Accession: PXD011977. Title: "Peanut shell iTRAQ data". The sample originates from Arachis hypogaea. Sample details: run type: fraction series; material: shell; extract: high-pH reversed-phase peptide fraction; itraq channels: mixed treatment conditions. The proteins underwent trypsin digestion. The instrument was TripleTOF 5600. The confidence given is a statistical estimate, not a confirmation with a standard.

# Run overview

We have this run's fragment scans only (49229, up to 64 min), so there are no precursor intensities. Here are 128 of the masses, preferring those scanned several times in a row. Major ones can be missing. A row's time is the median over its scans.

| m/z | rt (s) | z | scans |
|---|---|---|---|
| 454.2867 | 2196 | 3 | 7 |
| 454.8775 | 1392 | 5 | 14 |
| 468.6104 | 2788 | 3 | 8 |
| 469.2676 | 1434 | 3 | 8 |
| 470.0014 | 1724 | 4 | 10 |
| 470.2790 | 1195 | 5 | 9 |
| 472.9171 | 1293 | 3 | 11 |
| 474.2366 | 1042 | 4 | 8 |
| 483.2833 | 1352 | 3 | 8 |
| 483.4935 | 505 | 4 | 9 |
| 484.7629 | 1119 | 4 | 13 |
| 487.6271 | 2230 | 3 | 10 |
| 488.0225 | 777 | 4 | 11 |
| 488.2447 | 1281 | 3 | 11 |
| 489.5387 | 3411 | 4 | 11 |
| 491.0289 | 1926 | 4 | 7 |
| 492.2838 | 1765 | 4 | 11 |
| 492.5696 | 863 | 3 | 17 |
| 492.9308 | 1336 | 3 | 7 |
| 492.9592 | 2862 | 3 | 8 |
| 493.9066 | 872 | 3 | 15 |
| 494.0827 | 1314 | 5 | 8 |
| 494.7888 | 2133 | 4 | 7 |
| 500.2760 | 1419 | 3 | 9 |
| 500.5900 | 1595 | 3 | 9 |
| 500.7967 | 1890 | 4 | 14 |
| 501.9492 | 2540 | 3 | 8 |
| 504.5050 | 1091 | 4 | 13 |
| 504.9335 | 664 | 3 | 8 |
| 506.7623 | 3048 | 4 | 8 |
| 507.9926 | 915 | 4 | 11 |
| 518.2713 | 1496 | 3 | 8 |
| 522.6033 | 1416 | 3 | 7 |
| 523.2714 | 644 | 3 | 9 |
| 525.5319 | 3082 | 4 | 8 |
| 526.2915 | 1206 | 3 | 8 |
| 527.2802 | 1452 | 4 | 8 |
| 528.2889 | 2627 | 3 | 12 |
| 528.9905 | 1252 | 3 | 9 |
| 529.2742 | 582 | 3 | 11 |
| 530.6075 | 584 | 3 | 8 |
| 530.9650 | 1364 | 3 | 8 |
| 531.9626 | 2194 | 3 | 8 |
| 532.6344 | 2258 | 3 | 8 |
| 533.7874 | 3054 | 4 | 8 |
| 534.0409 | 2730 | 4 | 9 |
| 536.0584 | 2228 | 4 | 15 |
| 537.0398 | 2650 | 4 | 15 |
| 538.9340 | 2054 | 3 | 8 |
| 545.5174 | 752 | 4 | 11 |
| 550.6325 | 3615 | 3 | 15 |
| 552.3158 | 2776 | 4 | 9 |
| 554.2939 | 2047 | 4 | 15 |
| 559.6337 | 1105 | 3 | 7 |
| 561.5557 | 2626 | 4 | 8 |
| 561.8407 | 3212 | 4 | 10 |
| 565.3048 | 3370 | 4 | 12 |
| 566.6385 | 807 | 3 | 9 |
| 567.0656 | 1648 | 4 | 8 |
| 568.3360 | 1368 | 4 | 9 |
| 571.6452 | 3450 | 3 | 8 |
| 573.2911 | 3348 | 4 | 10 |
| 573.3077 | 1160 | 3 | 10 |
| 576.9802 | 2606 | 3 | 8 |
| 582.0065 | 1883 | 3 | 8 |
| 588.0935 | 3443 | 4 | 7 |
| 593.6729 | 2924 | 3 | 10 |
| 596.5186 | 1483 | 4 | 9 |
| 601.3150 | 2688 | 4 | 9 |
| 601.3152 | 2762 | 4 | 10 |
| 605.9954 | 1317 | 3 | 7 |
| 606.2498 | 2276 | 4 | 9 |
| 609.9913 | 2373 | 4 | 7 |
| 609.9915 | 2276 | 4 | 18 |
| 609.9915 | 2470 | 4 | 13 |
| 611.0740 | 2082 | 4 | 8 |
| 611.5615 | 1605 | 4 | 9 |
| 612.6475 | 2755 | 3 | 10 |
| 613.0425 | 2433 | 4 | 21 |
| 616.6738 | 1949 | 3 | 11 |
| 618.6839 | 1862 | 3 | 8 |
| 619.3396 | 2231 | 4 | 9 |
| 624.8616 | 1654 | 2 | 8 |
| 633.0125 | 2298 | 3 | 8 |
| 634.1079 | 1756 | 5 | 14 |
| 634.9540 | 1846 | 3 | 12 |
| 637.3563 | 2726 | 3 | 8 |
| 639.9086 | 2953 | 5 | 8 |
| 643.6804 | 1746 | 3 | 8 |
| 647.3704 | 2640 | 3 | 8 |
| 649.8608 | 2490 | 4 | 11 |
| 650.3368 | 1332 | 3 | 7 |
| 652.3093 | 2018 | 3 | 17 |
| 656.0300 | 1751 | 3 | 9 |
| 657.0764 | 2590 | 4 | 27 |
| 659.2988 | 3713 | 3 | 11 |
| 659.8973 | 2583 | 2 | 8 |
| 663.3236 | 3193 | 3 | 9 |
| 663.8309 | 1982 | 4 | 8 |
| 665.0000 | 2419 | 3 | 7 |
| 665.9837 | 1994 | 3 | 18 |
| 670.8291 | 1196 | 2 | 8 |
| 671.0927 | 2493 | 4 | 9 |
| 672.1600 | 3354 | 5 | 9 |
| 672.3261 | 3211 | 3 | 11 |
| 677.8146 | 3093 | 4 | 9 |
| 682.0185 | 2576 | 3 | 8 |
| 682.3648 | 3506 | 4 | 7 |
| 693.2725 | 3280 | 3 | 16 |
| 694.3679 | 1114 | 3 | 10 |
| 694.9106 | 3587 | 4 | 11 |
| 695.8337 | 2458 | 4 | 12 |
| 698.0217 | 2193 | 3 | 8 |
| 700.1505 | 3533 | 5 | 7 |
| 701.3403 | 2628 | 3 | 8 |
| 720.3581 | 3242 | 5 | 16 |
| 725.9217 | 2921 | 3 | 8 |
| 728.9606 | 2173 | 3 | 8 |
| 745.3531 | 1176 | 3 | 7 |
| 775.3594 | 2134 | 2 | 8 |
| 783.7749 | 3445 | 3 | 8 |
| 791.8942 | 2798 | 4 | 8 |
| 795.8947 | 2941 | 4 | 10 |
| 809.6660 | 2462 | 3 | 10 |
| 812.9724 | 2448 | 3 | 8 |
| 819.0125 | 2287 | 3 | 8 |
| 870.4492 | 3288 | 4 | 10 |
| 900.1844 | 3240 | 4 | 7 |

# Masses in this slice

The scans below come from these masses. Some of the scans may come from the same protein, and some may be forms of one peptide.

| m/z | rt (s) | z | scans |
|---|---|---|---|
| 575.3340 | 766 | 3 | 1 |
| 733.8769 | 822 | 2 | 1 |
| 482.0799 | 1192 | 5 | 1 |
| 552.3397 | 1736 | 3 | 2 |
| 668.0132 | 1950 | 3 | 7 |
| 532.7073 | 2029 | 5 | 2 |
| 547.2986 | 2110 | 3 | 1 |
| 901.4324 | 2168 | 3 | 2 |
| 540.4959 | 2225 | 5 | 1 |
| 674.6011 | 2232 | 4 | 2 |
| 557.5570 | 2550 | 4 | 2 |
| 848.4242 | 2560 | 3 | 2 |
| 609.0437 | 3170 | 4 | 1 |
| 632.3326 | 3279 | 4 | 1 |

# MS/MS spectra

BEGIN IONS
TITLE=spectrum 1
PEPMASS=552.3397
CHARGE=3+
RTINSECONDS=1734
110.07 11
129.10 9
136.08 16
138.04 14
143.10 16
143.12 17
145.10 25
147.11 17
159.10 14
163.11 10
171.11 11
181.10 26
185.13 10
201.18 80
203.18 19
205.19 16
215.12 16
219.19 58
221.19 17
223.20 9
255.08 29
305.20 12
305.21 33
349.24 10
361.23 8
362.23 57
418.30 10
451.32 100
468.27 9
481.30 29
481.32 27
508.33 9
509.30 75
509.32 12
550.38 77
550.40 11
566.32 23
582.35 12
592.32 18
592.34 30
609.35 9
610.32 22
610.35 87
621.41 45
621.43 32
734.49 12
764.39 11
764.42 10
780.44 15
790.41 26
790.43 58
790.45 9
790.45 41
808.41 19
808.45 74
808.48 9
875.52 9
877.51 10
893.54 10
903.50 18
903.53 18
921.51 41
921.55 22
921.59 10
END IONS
Peak assignments: 451.32 = y1; 550.38 = y2; 621.43 = y3; 734.49 = y4; 349.24 = y7+++; 362.23 = b1; 509.30 = b2; 610.35 = b3; 808.45 = b5; 921.55 = b6; 592.34 = b3-H2O; 790.45 = b5-H2O; 903.53 = b6-H2O; 481.32 = a2; 582.35 = a3; 893.54 = a6; 305.21 = tag ion
First choice: [+304.2054]-GFTPTILAVK[+304.2054]
Confidence in the match: secure
Source protein: YTH domain-containing family protein (Ahy_B03g063380, A0A444ZX60)

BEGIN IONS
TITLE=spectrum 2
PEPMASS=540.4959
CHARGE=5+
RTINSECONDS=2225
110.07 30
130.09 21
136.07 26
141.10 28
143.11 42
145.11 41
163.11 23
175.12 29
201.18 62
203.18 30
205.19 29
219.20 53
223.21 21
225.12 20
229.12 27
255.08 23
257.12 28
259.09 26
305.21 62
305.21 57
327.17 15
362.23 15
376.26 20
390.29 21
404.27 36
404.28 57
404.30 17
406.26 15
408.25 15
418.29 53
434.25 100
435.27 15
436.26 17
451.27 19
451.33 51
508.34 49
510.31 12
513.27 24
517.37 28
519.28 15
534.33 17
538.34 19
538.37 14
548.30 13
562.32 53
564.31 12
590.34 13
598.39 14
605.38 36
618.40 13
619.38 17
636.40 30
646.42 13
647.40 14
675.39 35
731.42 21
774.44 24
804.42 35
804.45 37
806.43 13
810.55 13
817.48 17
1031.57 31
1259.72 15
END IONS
Peak assignments: 451.33 = y1; 508.34 = y2; 636.40 = y3; 434.25 = b1; 562.32 = b2; 675.39 = b3; 804.45 = b4; 1031.57 = b6; 1259.72 = b8; 618.40 = y3-H2O; 619.38 = y3-NH3; 406.26 = a1; 534.33 = a2; 647.40 = a3; 305.21 = tag ion
First choice: [+304.2054]-EQLELNLDGLTTDEAIQGK[+304.2054] as its M+3 isotope
Confidence in the match: secure
Source protein: Lipoxygenase (Ahy_A09g046047, A0A445BNU6)

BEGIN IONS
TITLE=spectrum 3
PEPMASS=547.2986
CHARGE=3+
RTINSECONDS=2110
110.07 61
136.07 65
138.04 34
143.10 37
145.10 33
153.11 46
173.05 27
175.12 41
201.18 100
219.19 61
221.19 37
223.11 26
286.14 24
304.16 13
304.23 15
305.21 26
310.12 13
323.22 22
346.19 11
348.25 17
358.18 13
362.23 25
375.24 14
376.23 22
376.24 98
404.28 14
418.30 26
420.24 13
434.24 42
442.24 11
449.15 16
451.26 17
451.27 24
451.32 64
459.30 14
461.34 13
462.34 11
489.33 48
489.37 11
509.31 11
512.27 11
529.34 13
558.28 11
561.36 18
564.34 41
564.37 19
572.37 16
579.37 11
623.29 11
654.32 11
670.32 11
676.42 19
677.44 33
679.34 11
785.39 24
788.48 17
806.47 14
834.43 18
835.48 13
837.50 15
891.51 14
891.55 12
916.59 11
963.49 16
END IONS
Peak assignments: 175.12 = y1; 451.26 = y3; 564.34 = y4; 806.47 = y6; 376.24 = b1; 489.33 = b2; 834.43 = b5; 963.49 = b6; 434.24 = y3-NH3; 572.37 = b3-H2O; 348.25 = a1; 461.34 = a2; 136.07 = Imm-Y; 305.21 = tag ion
First choice: [+304.2054]-ALTEDELIYLR
Confidence in the match: secure
Source protein: non-specific serine/threonine protein kinase (Ahy_A10g049024, A0A445B6H2)

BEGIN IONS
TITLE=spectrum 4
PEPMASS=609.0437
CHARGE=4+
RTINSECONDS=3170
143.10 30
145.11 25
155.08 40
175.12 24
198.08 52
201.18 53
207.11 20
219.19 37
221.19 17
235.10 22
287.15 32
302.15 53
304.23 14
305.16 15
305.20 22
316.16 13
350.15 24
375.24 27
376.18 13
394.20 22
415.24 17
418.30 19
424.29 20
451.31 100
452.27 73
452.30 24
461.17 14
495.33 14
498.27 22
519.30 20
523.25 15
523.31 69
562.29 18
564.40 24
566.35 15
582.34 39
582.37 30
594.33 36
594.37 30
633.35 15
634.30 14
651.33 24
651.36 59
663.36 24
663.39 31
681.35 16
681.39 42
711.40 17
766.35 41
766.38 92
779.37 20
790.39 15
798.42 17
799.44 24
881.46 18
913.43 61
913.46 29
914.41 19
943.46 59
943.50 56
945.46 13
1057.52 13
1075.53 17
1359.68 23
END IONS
Peak assignments: 451.31 = y1; 582.37 = y2; 711.40 = y3; 798.42 = y4; 945.46 = y5; 1359.68 = y9; 452.27 = b1; 523.31 = b2; 594.37 = b3; 681.39 = b4; 943.50 = b6; 881.46 = y5-CH4SO; 663.39 = b4-H2O; 424.29 = a1; 495.33 = a2; 566.35 = a3; 302.15 = int. PGF
First choice: [+304.2054]-FAASFDMPGFLM[+15.9949]SEMK[+304.2054]
Confidence in the match: probable
Other possibilities: [+304.2054]-FAASFDM[+15.9949]PGFLMSEMK[+304.2054], outside chance
Too few site-determining ions to place the modification firmly.
Source protein: Serine hydroxymethyltransferase (Ahy_B03g061764, A0A444ZRW6)

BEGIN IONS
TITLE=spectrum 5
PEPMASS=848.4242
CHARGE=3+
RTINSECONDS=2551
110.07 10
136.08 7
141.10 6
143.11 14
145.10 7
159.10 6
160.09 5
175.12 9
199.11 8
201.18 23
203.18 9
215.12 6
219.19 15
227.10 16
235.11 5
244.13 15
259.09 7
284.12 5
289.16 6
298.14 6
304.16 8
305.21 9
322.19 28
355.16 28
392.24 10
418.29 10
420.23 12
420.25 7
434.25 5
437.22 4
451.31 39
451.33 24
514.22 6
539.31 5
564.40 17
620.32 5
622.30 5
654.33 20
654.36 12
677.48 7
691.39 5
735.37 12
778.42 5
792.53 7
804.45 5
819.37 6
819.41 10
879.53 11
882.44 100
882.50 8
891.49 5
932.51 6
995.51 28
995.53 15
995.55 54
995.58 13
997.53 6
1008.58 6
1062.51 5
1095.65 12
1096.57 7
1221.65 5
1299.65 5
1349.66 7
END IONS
Peak assignments: 175.12 = y1; 322.19 = y2; 437.22 = y3; 819.41 = y7; 932.51 = y8; 1299.65 = y11; 1062.51 = y19++; 420.23 = b1; 622.30 = b3; 735.37 = b4; 392.24 = a1; 110.07 = Imm-H
First choice: [+304.2054]-N[+0.9840]SDILPEGLTHELPVADDFR
Confidence in the match: probable
Source protein: Ubiquitin-like modifier-activating enzyme 5 (Ahy_B09g094609, A0A444XBY6)

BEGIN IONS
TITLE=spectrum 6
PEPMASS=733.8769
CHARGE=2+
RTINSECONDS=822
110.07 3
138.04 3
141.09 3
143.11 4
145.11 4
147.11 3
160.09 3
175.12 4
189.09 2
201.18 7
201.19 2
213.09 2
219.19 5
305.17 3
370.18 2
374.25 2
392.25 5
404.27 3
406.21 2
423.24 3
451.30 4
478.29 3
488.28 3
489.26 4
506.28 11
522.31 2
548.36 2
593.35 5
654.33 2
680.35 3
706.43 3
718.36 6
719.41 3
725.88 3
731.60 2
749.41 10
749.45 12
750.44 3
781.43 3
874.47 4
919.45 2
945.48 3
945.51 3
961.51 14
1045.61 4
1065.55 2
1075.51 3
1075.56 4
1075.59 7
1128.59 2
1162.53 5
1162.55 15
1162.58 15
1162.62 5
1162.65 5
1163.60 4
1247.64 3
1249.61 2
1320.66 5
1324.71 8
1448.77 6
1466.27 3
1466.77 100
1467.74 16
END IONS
Peak assignments: 175.12 = y1; 423.24 = y3; 522.31 = y4; 593.35 = y5; 749.41 = y7; 961.51 = y9; 1075.56 = y10; 392.25 = b1; 506.28 = b2; 718.36 = b4; 874.47 = b6; 945.48 = b7; 305.17 = y2-NH3; 406.21 = y3-NH3; 488.28 = b2-H2O; 489.26 = b2-NH3; 1128.59 = b9-NH3; 478.29 = a2
First choice: [+304.2054]-SNPDGVAVTFR
Confidence in the match: secure
Source protein: CENP-V/GFA domain-containing protein (Ahy_A03g011296, A0A445DQE9)

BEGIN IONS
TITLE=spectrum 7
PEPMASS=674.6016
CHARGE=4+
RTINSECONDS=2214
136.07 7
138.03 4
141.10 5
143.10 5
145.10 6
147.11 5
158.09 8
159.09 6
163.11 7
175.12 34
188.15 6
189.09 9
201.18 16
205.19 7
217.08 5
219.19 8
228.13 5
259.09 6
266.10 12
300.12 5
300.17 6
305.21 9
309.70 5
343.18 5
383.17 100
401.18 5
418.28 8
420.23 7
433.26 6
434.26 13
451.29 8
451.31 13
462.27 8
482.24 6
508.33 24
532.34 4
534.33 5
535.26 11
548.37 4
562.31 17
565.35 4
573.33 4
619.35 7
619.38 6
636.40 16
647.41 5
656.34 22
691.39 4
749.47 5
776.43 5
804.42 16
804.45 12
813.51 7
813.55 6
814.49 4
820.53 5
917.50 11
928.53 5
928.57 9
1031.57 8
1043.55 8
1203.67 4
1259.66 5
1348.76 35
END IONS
Peak assignments: 451.31 = y1; 508.33 = y2; 636.40 = y3; 749.47 = y4; 820.53 = y5; 776.43 = y12++; 434.26 = b1; 562.31 = b2; 804.45 = b4; 917.50 = b5; 1031.57 = b6; 1259.66 = b8; 619.38 = y3-NH3; 534.33 = a2; 647.41 = a3; 305.21 = tag ion
First choice: [+304.2054]-EQLELNLDGLTTDEAIQGK[+304.2054]
Confidence in the match: secure
Source protein: Lipoxygenase (Ahy_A09g046047, A0A445BNU6)

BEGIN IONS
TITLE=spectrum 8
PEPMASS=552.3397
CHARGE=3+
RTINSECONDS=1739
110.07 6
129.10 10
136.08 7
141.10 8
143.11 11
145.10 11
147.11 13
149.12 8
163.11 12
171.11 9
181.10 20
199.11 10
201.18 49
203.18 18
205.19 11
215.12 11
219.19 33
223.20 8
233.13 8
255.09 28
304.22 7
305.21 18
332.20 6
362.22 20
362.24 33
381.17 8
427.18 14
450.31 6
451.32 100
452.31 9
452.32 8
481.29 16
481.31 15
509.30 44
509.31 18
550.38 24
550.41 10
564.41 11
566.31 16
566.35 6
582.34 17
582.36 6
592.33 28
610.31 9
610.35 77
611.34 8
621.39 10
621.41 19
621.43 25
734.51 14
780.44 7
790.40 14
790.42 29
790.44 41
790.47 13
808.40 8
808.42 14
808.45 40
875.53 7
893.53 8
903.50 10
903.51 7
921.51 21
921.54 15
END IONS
Same precursor as scan 1 and at about the same time. Recurring here: that scan's b1, b2, b3, b5, b6, y1, y2 and y3.
Peak assignments: 451.32 = y1; 550.38 = y2; 621.43 = y3; 734.51 = y4; 362.24 = b1; 509.30 = b2; 610.35 = b3; 808.45 = b5; 921.54 = b6; 592.33 = b3-H2O; 790.44 = b5-H2O; 903.51 = b6-H2O; 481.31 = a2; 582.36 = a3; 893.53 = a6; 171.11 = int. AV; 305.21 = tag ion; 452.32 = y1 M+1
First choice: [+304.2054]-GFTPTILAVK[+304.2054]
Confidence in the match: secure
Source protein: YTH domain-containing family protein (Ahy_B03g063380, A0A444ZX60)

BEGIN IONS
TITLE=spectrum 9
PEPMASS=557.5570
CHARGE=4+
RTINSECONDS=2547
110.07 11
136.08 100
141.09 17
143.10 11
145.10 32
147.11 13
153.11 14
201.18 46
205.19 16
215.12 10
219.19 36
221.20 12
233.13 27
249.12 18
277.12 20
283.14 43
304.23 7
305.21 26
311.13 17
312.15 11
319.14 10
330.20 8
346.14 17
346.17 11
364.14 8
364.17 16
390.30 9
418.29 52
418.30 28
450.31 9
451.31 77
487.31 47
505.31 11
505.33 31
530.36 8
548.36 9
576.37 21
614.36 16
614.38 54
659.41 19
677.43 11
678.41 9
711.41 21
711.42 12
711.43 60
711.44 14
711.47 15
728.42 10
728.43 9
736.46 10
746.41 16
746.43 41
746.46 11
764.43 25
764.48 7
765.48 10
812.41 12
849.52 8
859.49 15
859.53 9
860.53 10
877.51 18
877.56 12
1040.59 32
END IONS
Peak assignments: 451.31 = y1; 614.38 = y2; 711.43 = y3; 418.30 = b1; 505.33 = b2; 576.37 = b3; 677.43 = b4; 764.43 = b5; 877.51 = b6; 1040.59 = b7; 487.31 = b2-H2O; 659.41 = b4-H2O; 746.43 = b5-H2O; 859.53 = b6-H2O; 390.30 = a1; 548.36 = a3; 849.52 = a6; 249.12 = int. FE-CO; 277.12 = int. FE; 283.14 = int. YF-CO; 311.13 = int. YF; 136.08 = Imm-Y; 305.21 = tag ion
First choice: [+304.2054]-ISATSIYFESLPYK[+304.2054]
Confidence in the match: secure
Source protein: Serine hydroxymethyltransferase (Ahy_B03g061764, A0A444ZRW6)

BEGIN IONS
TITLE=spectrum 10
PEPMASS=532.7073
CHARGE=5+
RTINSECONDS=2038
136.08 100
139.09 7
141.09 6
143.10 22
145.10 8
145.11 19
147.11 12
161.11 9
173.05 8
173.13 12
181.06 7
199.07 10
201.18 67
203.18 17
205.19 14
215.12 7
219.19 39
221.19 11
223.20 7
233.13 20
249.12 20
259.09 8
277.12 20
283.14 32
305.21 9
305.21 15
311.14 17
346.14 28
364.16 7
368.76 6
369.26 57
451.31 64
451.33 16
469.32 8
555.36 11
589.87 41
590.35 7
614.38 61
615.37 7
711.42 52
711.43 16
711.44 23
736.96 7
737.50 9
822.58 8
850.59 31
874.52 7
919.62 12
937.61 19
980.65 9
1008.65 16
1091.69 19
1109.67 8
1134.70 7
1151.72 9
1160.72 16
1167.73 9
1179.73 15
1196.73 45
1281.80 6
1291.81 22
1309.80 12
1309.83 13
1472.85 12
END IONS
Against scan 9, this peptide measures about 432.30 Da heavier. Recurring here: scan 9's y1, y2 and y3. Moved by the same mass: that scan's b1 to 850.59 (b2 here), b3 to 1008.65 (b4 here), b5 to 1196.73 (b6 here), b6 to 1309.83 (b7 here).
Peak assignments: 451.31 = y1; 614.38 = y2; 711.43 = y3; 737.50 = b1; 369.26 = b1++; 850.59 = b2; 937.61 = b3; 469.32 = b3++; 1008.65 = b4; 1109.67 = b5; 555.36 = b5++; 1196.73 = b6; 1309.83 = b7; 1472.85 = b8; 736.96 = b8++; 919.62 = b3-H2O; 1091.69 = b5-H2O; 1179.73 = b6-NH3; 589.87 = b6-H2O++; 590.35 = b6-NH3++; 1291.81 = b7-H2O; 822.58 = a2; 980.65 = a4; 1281.80 = a7; 249.12 = int. FE-CO; 277.12 = int. FE; 283.14 = int. YF-CO; 311.14 = int. YF; 136.08 = Imm-Y; 305.21 = tag ion
First choice: [+304.2054]-K[+304.2054]ISATSIYFESLPYK[+304.2054]
Confidence in the match: secure
Source protein: Serine hydroxymethyltransferase (Ahy_B03g061764, A0A444ZRW6)

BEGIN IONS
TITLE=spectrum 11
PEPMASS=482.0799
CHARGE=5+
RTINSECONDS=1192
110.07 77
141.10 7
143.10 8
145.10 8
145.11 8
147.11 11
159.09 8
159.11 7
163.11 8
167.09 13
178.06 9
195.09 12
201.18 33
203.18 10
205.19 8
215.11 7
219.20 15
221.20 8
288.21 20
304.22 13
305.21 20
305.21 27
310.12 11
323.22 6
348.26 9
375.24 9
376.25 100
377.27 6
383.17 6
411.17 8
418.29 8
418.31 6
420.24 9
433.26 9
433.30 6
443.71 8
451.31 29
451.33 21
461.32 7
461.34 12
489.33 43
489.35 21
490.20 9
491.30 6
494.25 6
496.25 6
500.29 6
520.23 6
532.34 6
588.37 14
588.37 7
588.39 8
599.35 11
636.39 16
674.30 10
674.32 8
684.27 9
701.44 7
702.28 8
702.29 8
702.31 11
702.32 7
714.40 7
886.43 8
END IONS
Peak assignments: 451.33 = y1; 588.37 = y2; 701.44 = y3; 376.25 = b1; 489.33 = b2; 636.39 = b3; 433.30 = y1-H2O; 588.37 = y8-NH3++; 348.26 = a1; 461.34 = a2; 110.07 = Imm-H; 305.21 = tag ion
First choice: [+304.2054]-AIFAPGHTDGHLALLHK[+304.2054]
Confidence in the match: probable
Source protein: Metallo-beta-lactamase domain-containing protein (Ahy_B09g099869, A0A444XV60)

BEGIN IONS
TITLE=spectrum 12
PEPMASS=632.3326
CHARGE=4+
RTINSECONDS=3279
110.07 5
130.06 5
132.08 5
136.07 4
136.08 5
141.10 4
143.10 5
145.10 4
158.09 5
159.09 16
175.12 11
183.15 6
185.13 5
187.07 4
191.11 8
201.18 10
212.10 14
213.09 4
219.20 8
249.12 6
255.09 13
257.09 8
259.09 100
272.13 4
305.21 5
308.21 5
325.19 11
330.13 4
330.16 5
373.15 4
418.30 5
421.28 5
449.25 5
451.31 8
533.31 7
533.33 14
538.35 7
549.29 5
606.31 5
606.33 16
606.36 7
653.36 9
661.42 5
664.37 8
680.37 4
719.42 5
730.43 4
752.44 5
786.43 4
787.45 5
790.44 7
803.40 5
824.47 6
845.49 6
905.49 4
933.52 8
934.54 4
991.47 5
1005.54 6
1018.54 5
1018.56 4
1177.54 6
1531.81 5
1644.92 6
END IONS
Peak assignments: 175.12 = y1; 803.40 = y6; 933.52 = y16++; 449.25 = b2; 661.42 = b4; 824.47 = b5; 158.09 = y1-NH3; 421.28 = a2; 305.21 = tag ion
First choice: [+304.2054]-GSVLYVSFGSLVPLEEEQIR
Confidence in the match: favoured
Source protein: Glycosyltransferase (Ahy_B04g073551, A0A444ZQY2), if the peptide is right

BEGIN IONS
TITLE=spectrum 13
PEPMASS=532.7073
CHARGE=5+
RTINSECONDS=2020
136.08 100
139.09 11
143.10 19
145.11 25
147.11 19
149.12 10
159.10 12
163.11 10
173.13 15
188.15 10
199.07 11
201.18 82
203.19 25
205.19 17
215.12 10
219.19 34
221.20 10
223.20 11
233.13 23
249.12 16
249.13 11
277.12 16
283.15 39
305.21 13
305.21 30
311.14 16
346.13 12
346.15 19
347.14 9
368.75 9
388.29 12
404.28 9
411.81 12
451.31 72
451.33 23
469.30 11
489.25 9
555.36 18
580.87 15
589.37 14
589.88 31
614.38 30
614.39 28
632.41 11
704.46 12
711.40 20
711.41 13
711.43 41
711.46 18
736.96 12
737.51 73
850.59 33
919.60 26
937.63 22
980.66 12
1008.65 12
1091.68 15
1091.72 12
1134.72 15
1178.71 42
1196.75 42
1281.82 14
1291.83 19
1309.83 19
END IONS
The same precursor as scan 10 and at about the same time. Recurring here: that scan's b4, b5++, b6, b7, b8++, y1, y2 and y3.
Peak assignments: 451.31 = y1; 614.38 = y2; 711.43 = y3; 737.51 = b1; 850.59 = b2; 937.63 = b3; 469.30 = b3++; 1008.65 = b4; 555.36 = b5++; 1196.75 = b6; 1309.83 = b7; 736.96 = b8++; 919.60 = b3-H2O; 1091.72 = b5-H2O; 1178.71 = b6-H2O; 589.88 = b6-H2O++; 1291.83 = b7-H2O; 980.66 = a4; 1281.82 = a7; 283.15 = int. YF-CO; 311.14 = int. YF; 136.08 = Imm-Y; 305.21 = tag ion
First choice: [+304.2054]-K[+304.2054]ISATSIYFESLPYK[+304.2054]
Confidence in the match: secure
Source protein: Serine hydroxymethyltransferase (Ahy_B03g061764, A0A444ZRW6)

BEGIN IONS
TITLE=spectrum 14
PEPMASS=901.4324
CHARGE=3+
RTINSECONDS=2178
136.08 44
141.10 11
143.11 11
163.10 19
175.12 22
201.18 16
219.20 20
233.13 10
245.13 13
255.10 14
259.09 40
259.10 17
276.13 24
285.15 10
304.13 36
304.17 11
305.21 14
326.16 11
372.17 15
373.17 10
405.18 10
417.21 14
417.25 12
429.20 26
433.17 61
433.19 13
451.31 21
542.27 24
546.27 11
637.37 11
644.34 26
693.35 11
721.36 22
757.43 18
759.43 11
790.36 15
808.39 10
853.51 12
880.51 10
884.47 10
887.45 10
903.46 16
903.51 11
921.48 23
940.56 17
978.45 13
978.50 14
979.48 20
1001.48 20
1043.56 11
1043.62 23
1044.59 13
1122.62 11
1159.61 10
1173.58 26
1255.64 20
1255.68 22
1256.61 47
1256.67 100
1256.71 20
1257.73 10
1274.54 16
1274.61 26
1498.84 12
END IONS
Peak assignments: 175.12 = y1; 417.21 = y4; 644.34 = y6; 757.43 = y7; 1001.48 = y9; 1173.58 = y11; 1274.61 = y12; 721.36 = b3; 808.39 = b4; 921.48 = b5; 978.50 = b6; 1256.61 = y12-H2O; 790.36 = b4-H2O; 903.46 = b5-H2O; 693.35 = a3; 136.08 = Imm-Y
First choice: [+304.2054]-DDWSLGYTSVTGDDEINIGGQR
Confidence in the match: secure
Source protein: Metallo-beta-lactamase domain-containing protein (Ahy_B09g099869, A0A444XV60)

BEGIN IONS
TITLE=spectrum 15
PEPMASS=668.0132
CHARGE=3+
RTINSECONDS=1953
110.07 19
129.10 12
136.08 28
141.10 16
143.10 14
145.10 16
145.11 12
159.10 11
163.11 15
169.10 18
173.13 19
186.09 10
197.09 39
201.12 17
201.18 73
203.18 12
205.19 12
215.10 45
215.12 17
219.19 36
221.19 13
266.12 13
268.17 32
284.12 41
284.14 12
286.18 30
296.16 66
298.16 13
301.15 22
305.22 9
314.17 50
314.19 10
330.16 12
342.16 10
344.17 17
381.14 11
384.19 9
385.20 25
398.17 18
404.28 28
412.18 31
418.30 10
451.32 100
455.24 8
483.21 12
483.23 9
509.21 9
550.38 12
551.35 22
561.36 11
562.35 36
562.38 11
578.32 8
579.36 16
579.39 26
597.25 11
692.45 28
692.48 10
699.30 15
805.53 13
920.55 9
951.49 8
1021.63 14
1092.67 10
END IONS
Peak assignments: 451.32 = y1; 579.39 = y2; 692.45 = y3; 805.53 = y4; 920.55 = y5; 1021.63 = y6; 1092.67 = y7; 215.10 = b2; 314.17 = b3; 385.20 = b4; 561.36 = y2-H2O; 562.35 = y2-NH3; 197.09 = b2-H2O; 296.16 = b3-H2O; 286.18 = a3; 284.12 = int. PAD; 301.15 = int. QAT; 330.16 = int. TDL; 412.18 = int. PADQ; 483.21 = int. PADQA
First choice: [+42.0106]-ATVANPADQATDLLQK[+304.2054]
Confidence in the match: secure
Source protein: YTH domain-containing family protein (Ahy_B03g063380, A0A444ZX60)

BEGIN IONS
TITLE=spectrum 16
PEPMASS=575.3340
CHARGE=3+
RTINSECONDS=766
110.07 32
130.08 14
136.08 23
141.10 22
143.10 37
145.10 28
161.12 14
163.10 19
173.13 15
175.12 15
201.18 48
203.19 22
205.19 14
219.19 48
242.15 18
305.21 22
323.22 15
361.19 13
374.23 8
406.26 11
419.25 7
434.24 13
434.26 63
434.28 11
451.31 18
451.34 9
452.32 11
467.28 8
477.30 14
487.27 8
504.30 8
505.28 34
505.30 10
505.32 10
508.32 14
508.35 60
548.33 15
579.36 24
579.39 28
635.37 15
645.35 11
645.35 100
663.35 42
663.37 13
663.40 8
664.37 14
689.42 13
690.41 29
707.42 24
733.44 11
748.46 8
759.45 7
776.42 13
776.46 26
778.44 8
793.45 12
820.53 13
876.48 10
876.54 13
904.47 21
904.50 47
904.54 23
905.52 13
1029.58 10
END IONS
Peak assignments: 451.31 = y1; 508.35 = y2; 579.39 = y3; 707.42 = y4; 820.53 = y5; 434.26 = b1; 505.30 = b2; 663.37 = b4; 776.46 = b5; 904.50 = b6; 434.28 = y1-NH3; 689.42 = y4-H2O; 690.41 = y4-NH3; 487.27 = b2-H2O; 645.35 = b4-H2O; 406.26 = a1; 477.30 = a2; 548.33 = a3; 635.37 = a4; 748.46 = a5; 452.32 = y1 M+1
First choice: [+304.2054]-EAASLQIQAGK[+304.2054]
Confidence in the match: secure
Source protein: UTP--glucose-1-phosphate uridylyltransferase (Ahy_B02g058868, A0A445AFK9)

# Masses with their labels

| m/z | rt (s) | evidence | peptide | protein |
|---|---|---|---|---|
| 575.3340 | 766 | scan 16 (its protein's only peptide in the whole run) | [+304.2054]-EAASLQIQAGK[+304.2054] | UTP--glucose-1-phosphate uridylyltransferase (A0A445AFK9) (rests on one peptide) |
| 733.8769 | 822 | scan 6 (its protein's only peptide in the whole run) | [+304.2054]-SNPDGVAVTFR | CENP-V/GFA domain-containing protein (A0A445DQE9) (rests on one peptide) |
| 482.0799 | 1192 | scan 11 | [+304.2054]-AIFAPGHTDGHLALLHK[+304.2054] | Metallo-beta-lactamase domain-containing protein (A0A444XV60) |
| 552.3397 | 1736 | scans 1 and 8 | [+304.2054]-GFTPTILAVK[+304.2054] | YTH domain-containing family protein (A0A444ZX60) |
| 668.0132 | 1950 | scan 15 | [+42.0106]-ATVANPADQATDLLQK[+304.2054] | YTH domain-containing family protein (A0A444ZX60) |
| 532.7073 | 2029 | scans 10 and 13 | [+304.2054]-K[+304.2054]ISATSIYFESLPYK[+304.2054] | Serine hydroxymethyltransferase (A0A444ZRW6) |
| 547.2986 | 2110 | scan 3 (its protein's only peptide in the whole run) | [+304.2054]-ALTEDELIYLR | non-specific serine/threonine protein kinase (A0A445B6H2) (rests on one peptide) |
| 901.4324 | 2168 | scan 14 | [+304.2054]-DDWSLGYTSVTGDDEINIGGQR | Metallo-beta-lactamase domain-containing protein (A0A444XV60) |
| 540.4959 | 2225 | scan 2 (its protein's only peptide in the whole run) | [+304.2054]-EQLELNLDGLTTDEAIQGK[+304.2054] as its M+3 isotope | Lipoxygenase (A0A445BNU6) (rests on one peptide) |
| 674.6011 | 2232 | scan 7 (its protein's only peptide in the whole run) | [+304.2054]-EQLELNLDGLTTDEAIQGK[+304.2054] | Lipoxygenase (A0A445BNU6) (rests on one peptide) |
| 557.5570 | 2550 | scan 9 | [+304.2054]-ISATSIYFESLPYK[+304.2054] | Serine hydroxymethyltransferase (A0A444ZRW6) |
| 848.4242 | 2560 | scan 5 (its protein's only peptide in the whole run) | [+304.2054]-N[+0.9840]SDILPEGLTHELPVADDFR | Ubiquitin-like modifier-activating enzyme 5 (A0A444XBY6) (rests on one peptide) |
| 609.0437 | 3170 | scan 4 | [+304.2054]-FAASFDMPGFLM[+15.9949]SEMK[+304.2054] (site uncertain) | Serine hydroxymethyltransferase (A0A444ZRW6) |
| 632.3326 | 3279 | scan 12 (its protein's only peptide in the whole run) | [+304.2054]-GSVLYVSFGSLVPLEEEQIR (uncertain) | Glycosyltransferase (A0A444ZQY2), if the peptide is right (rests on one peptide) |

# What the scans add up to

- Scans 1, 8 and 15: 2 peptides of YTH domain-containing family protein (Ahy_B03g063380, A0A444ZX60). These scans cover residues 2-17 and 387-396 of its 692 residues.
- Scans 4, 9, 10 and 13: 3 peptides of Serine hydroxymethyltransferase (Ahy_B03g061764, A0A444ZRW6). These scans cover residues 146-160 and 456-471 of its 474 residues.
- Scans 11 and 14: 2 peptides of Metallo-beta-lactamase domain-containing protein (Ahy_B09g099869, A0A444XV60). These scans cover residues 310-331 and 334-350 of its 499 residues.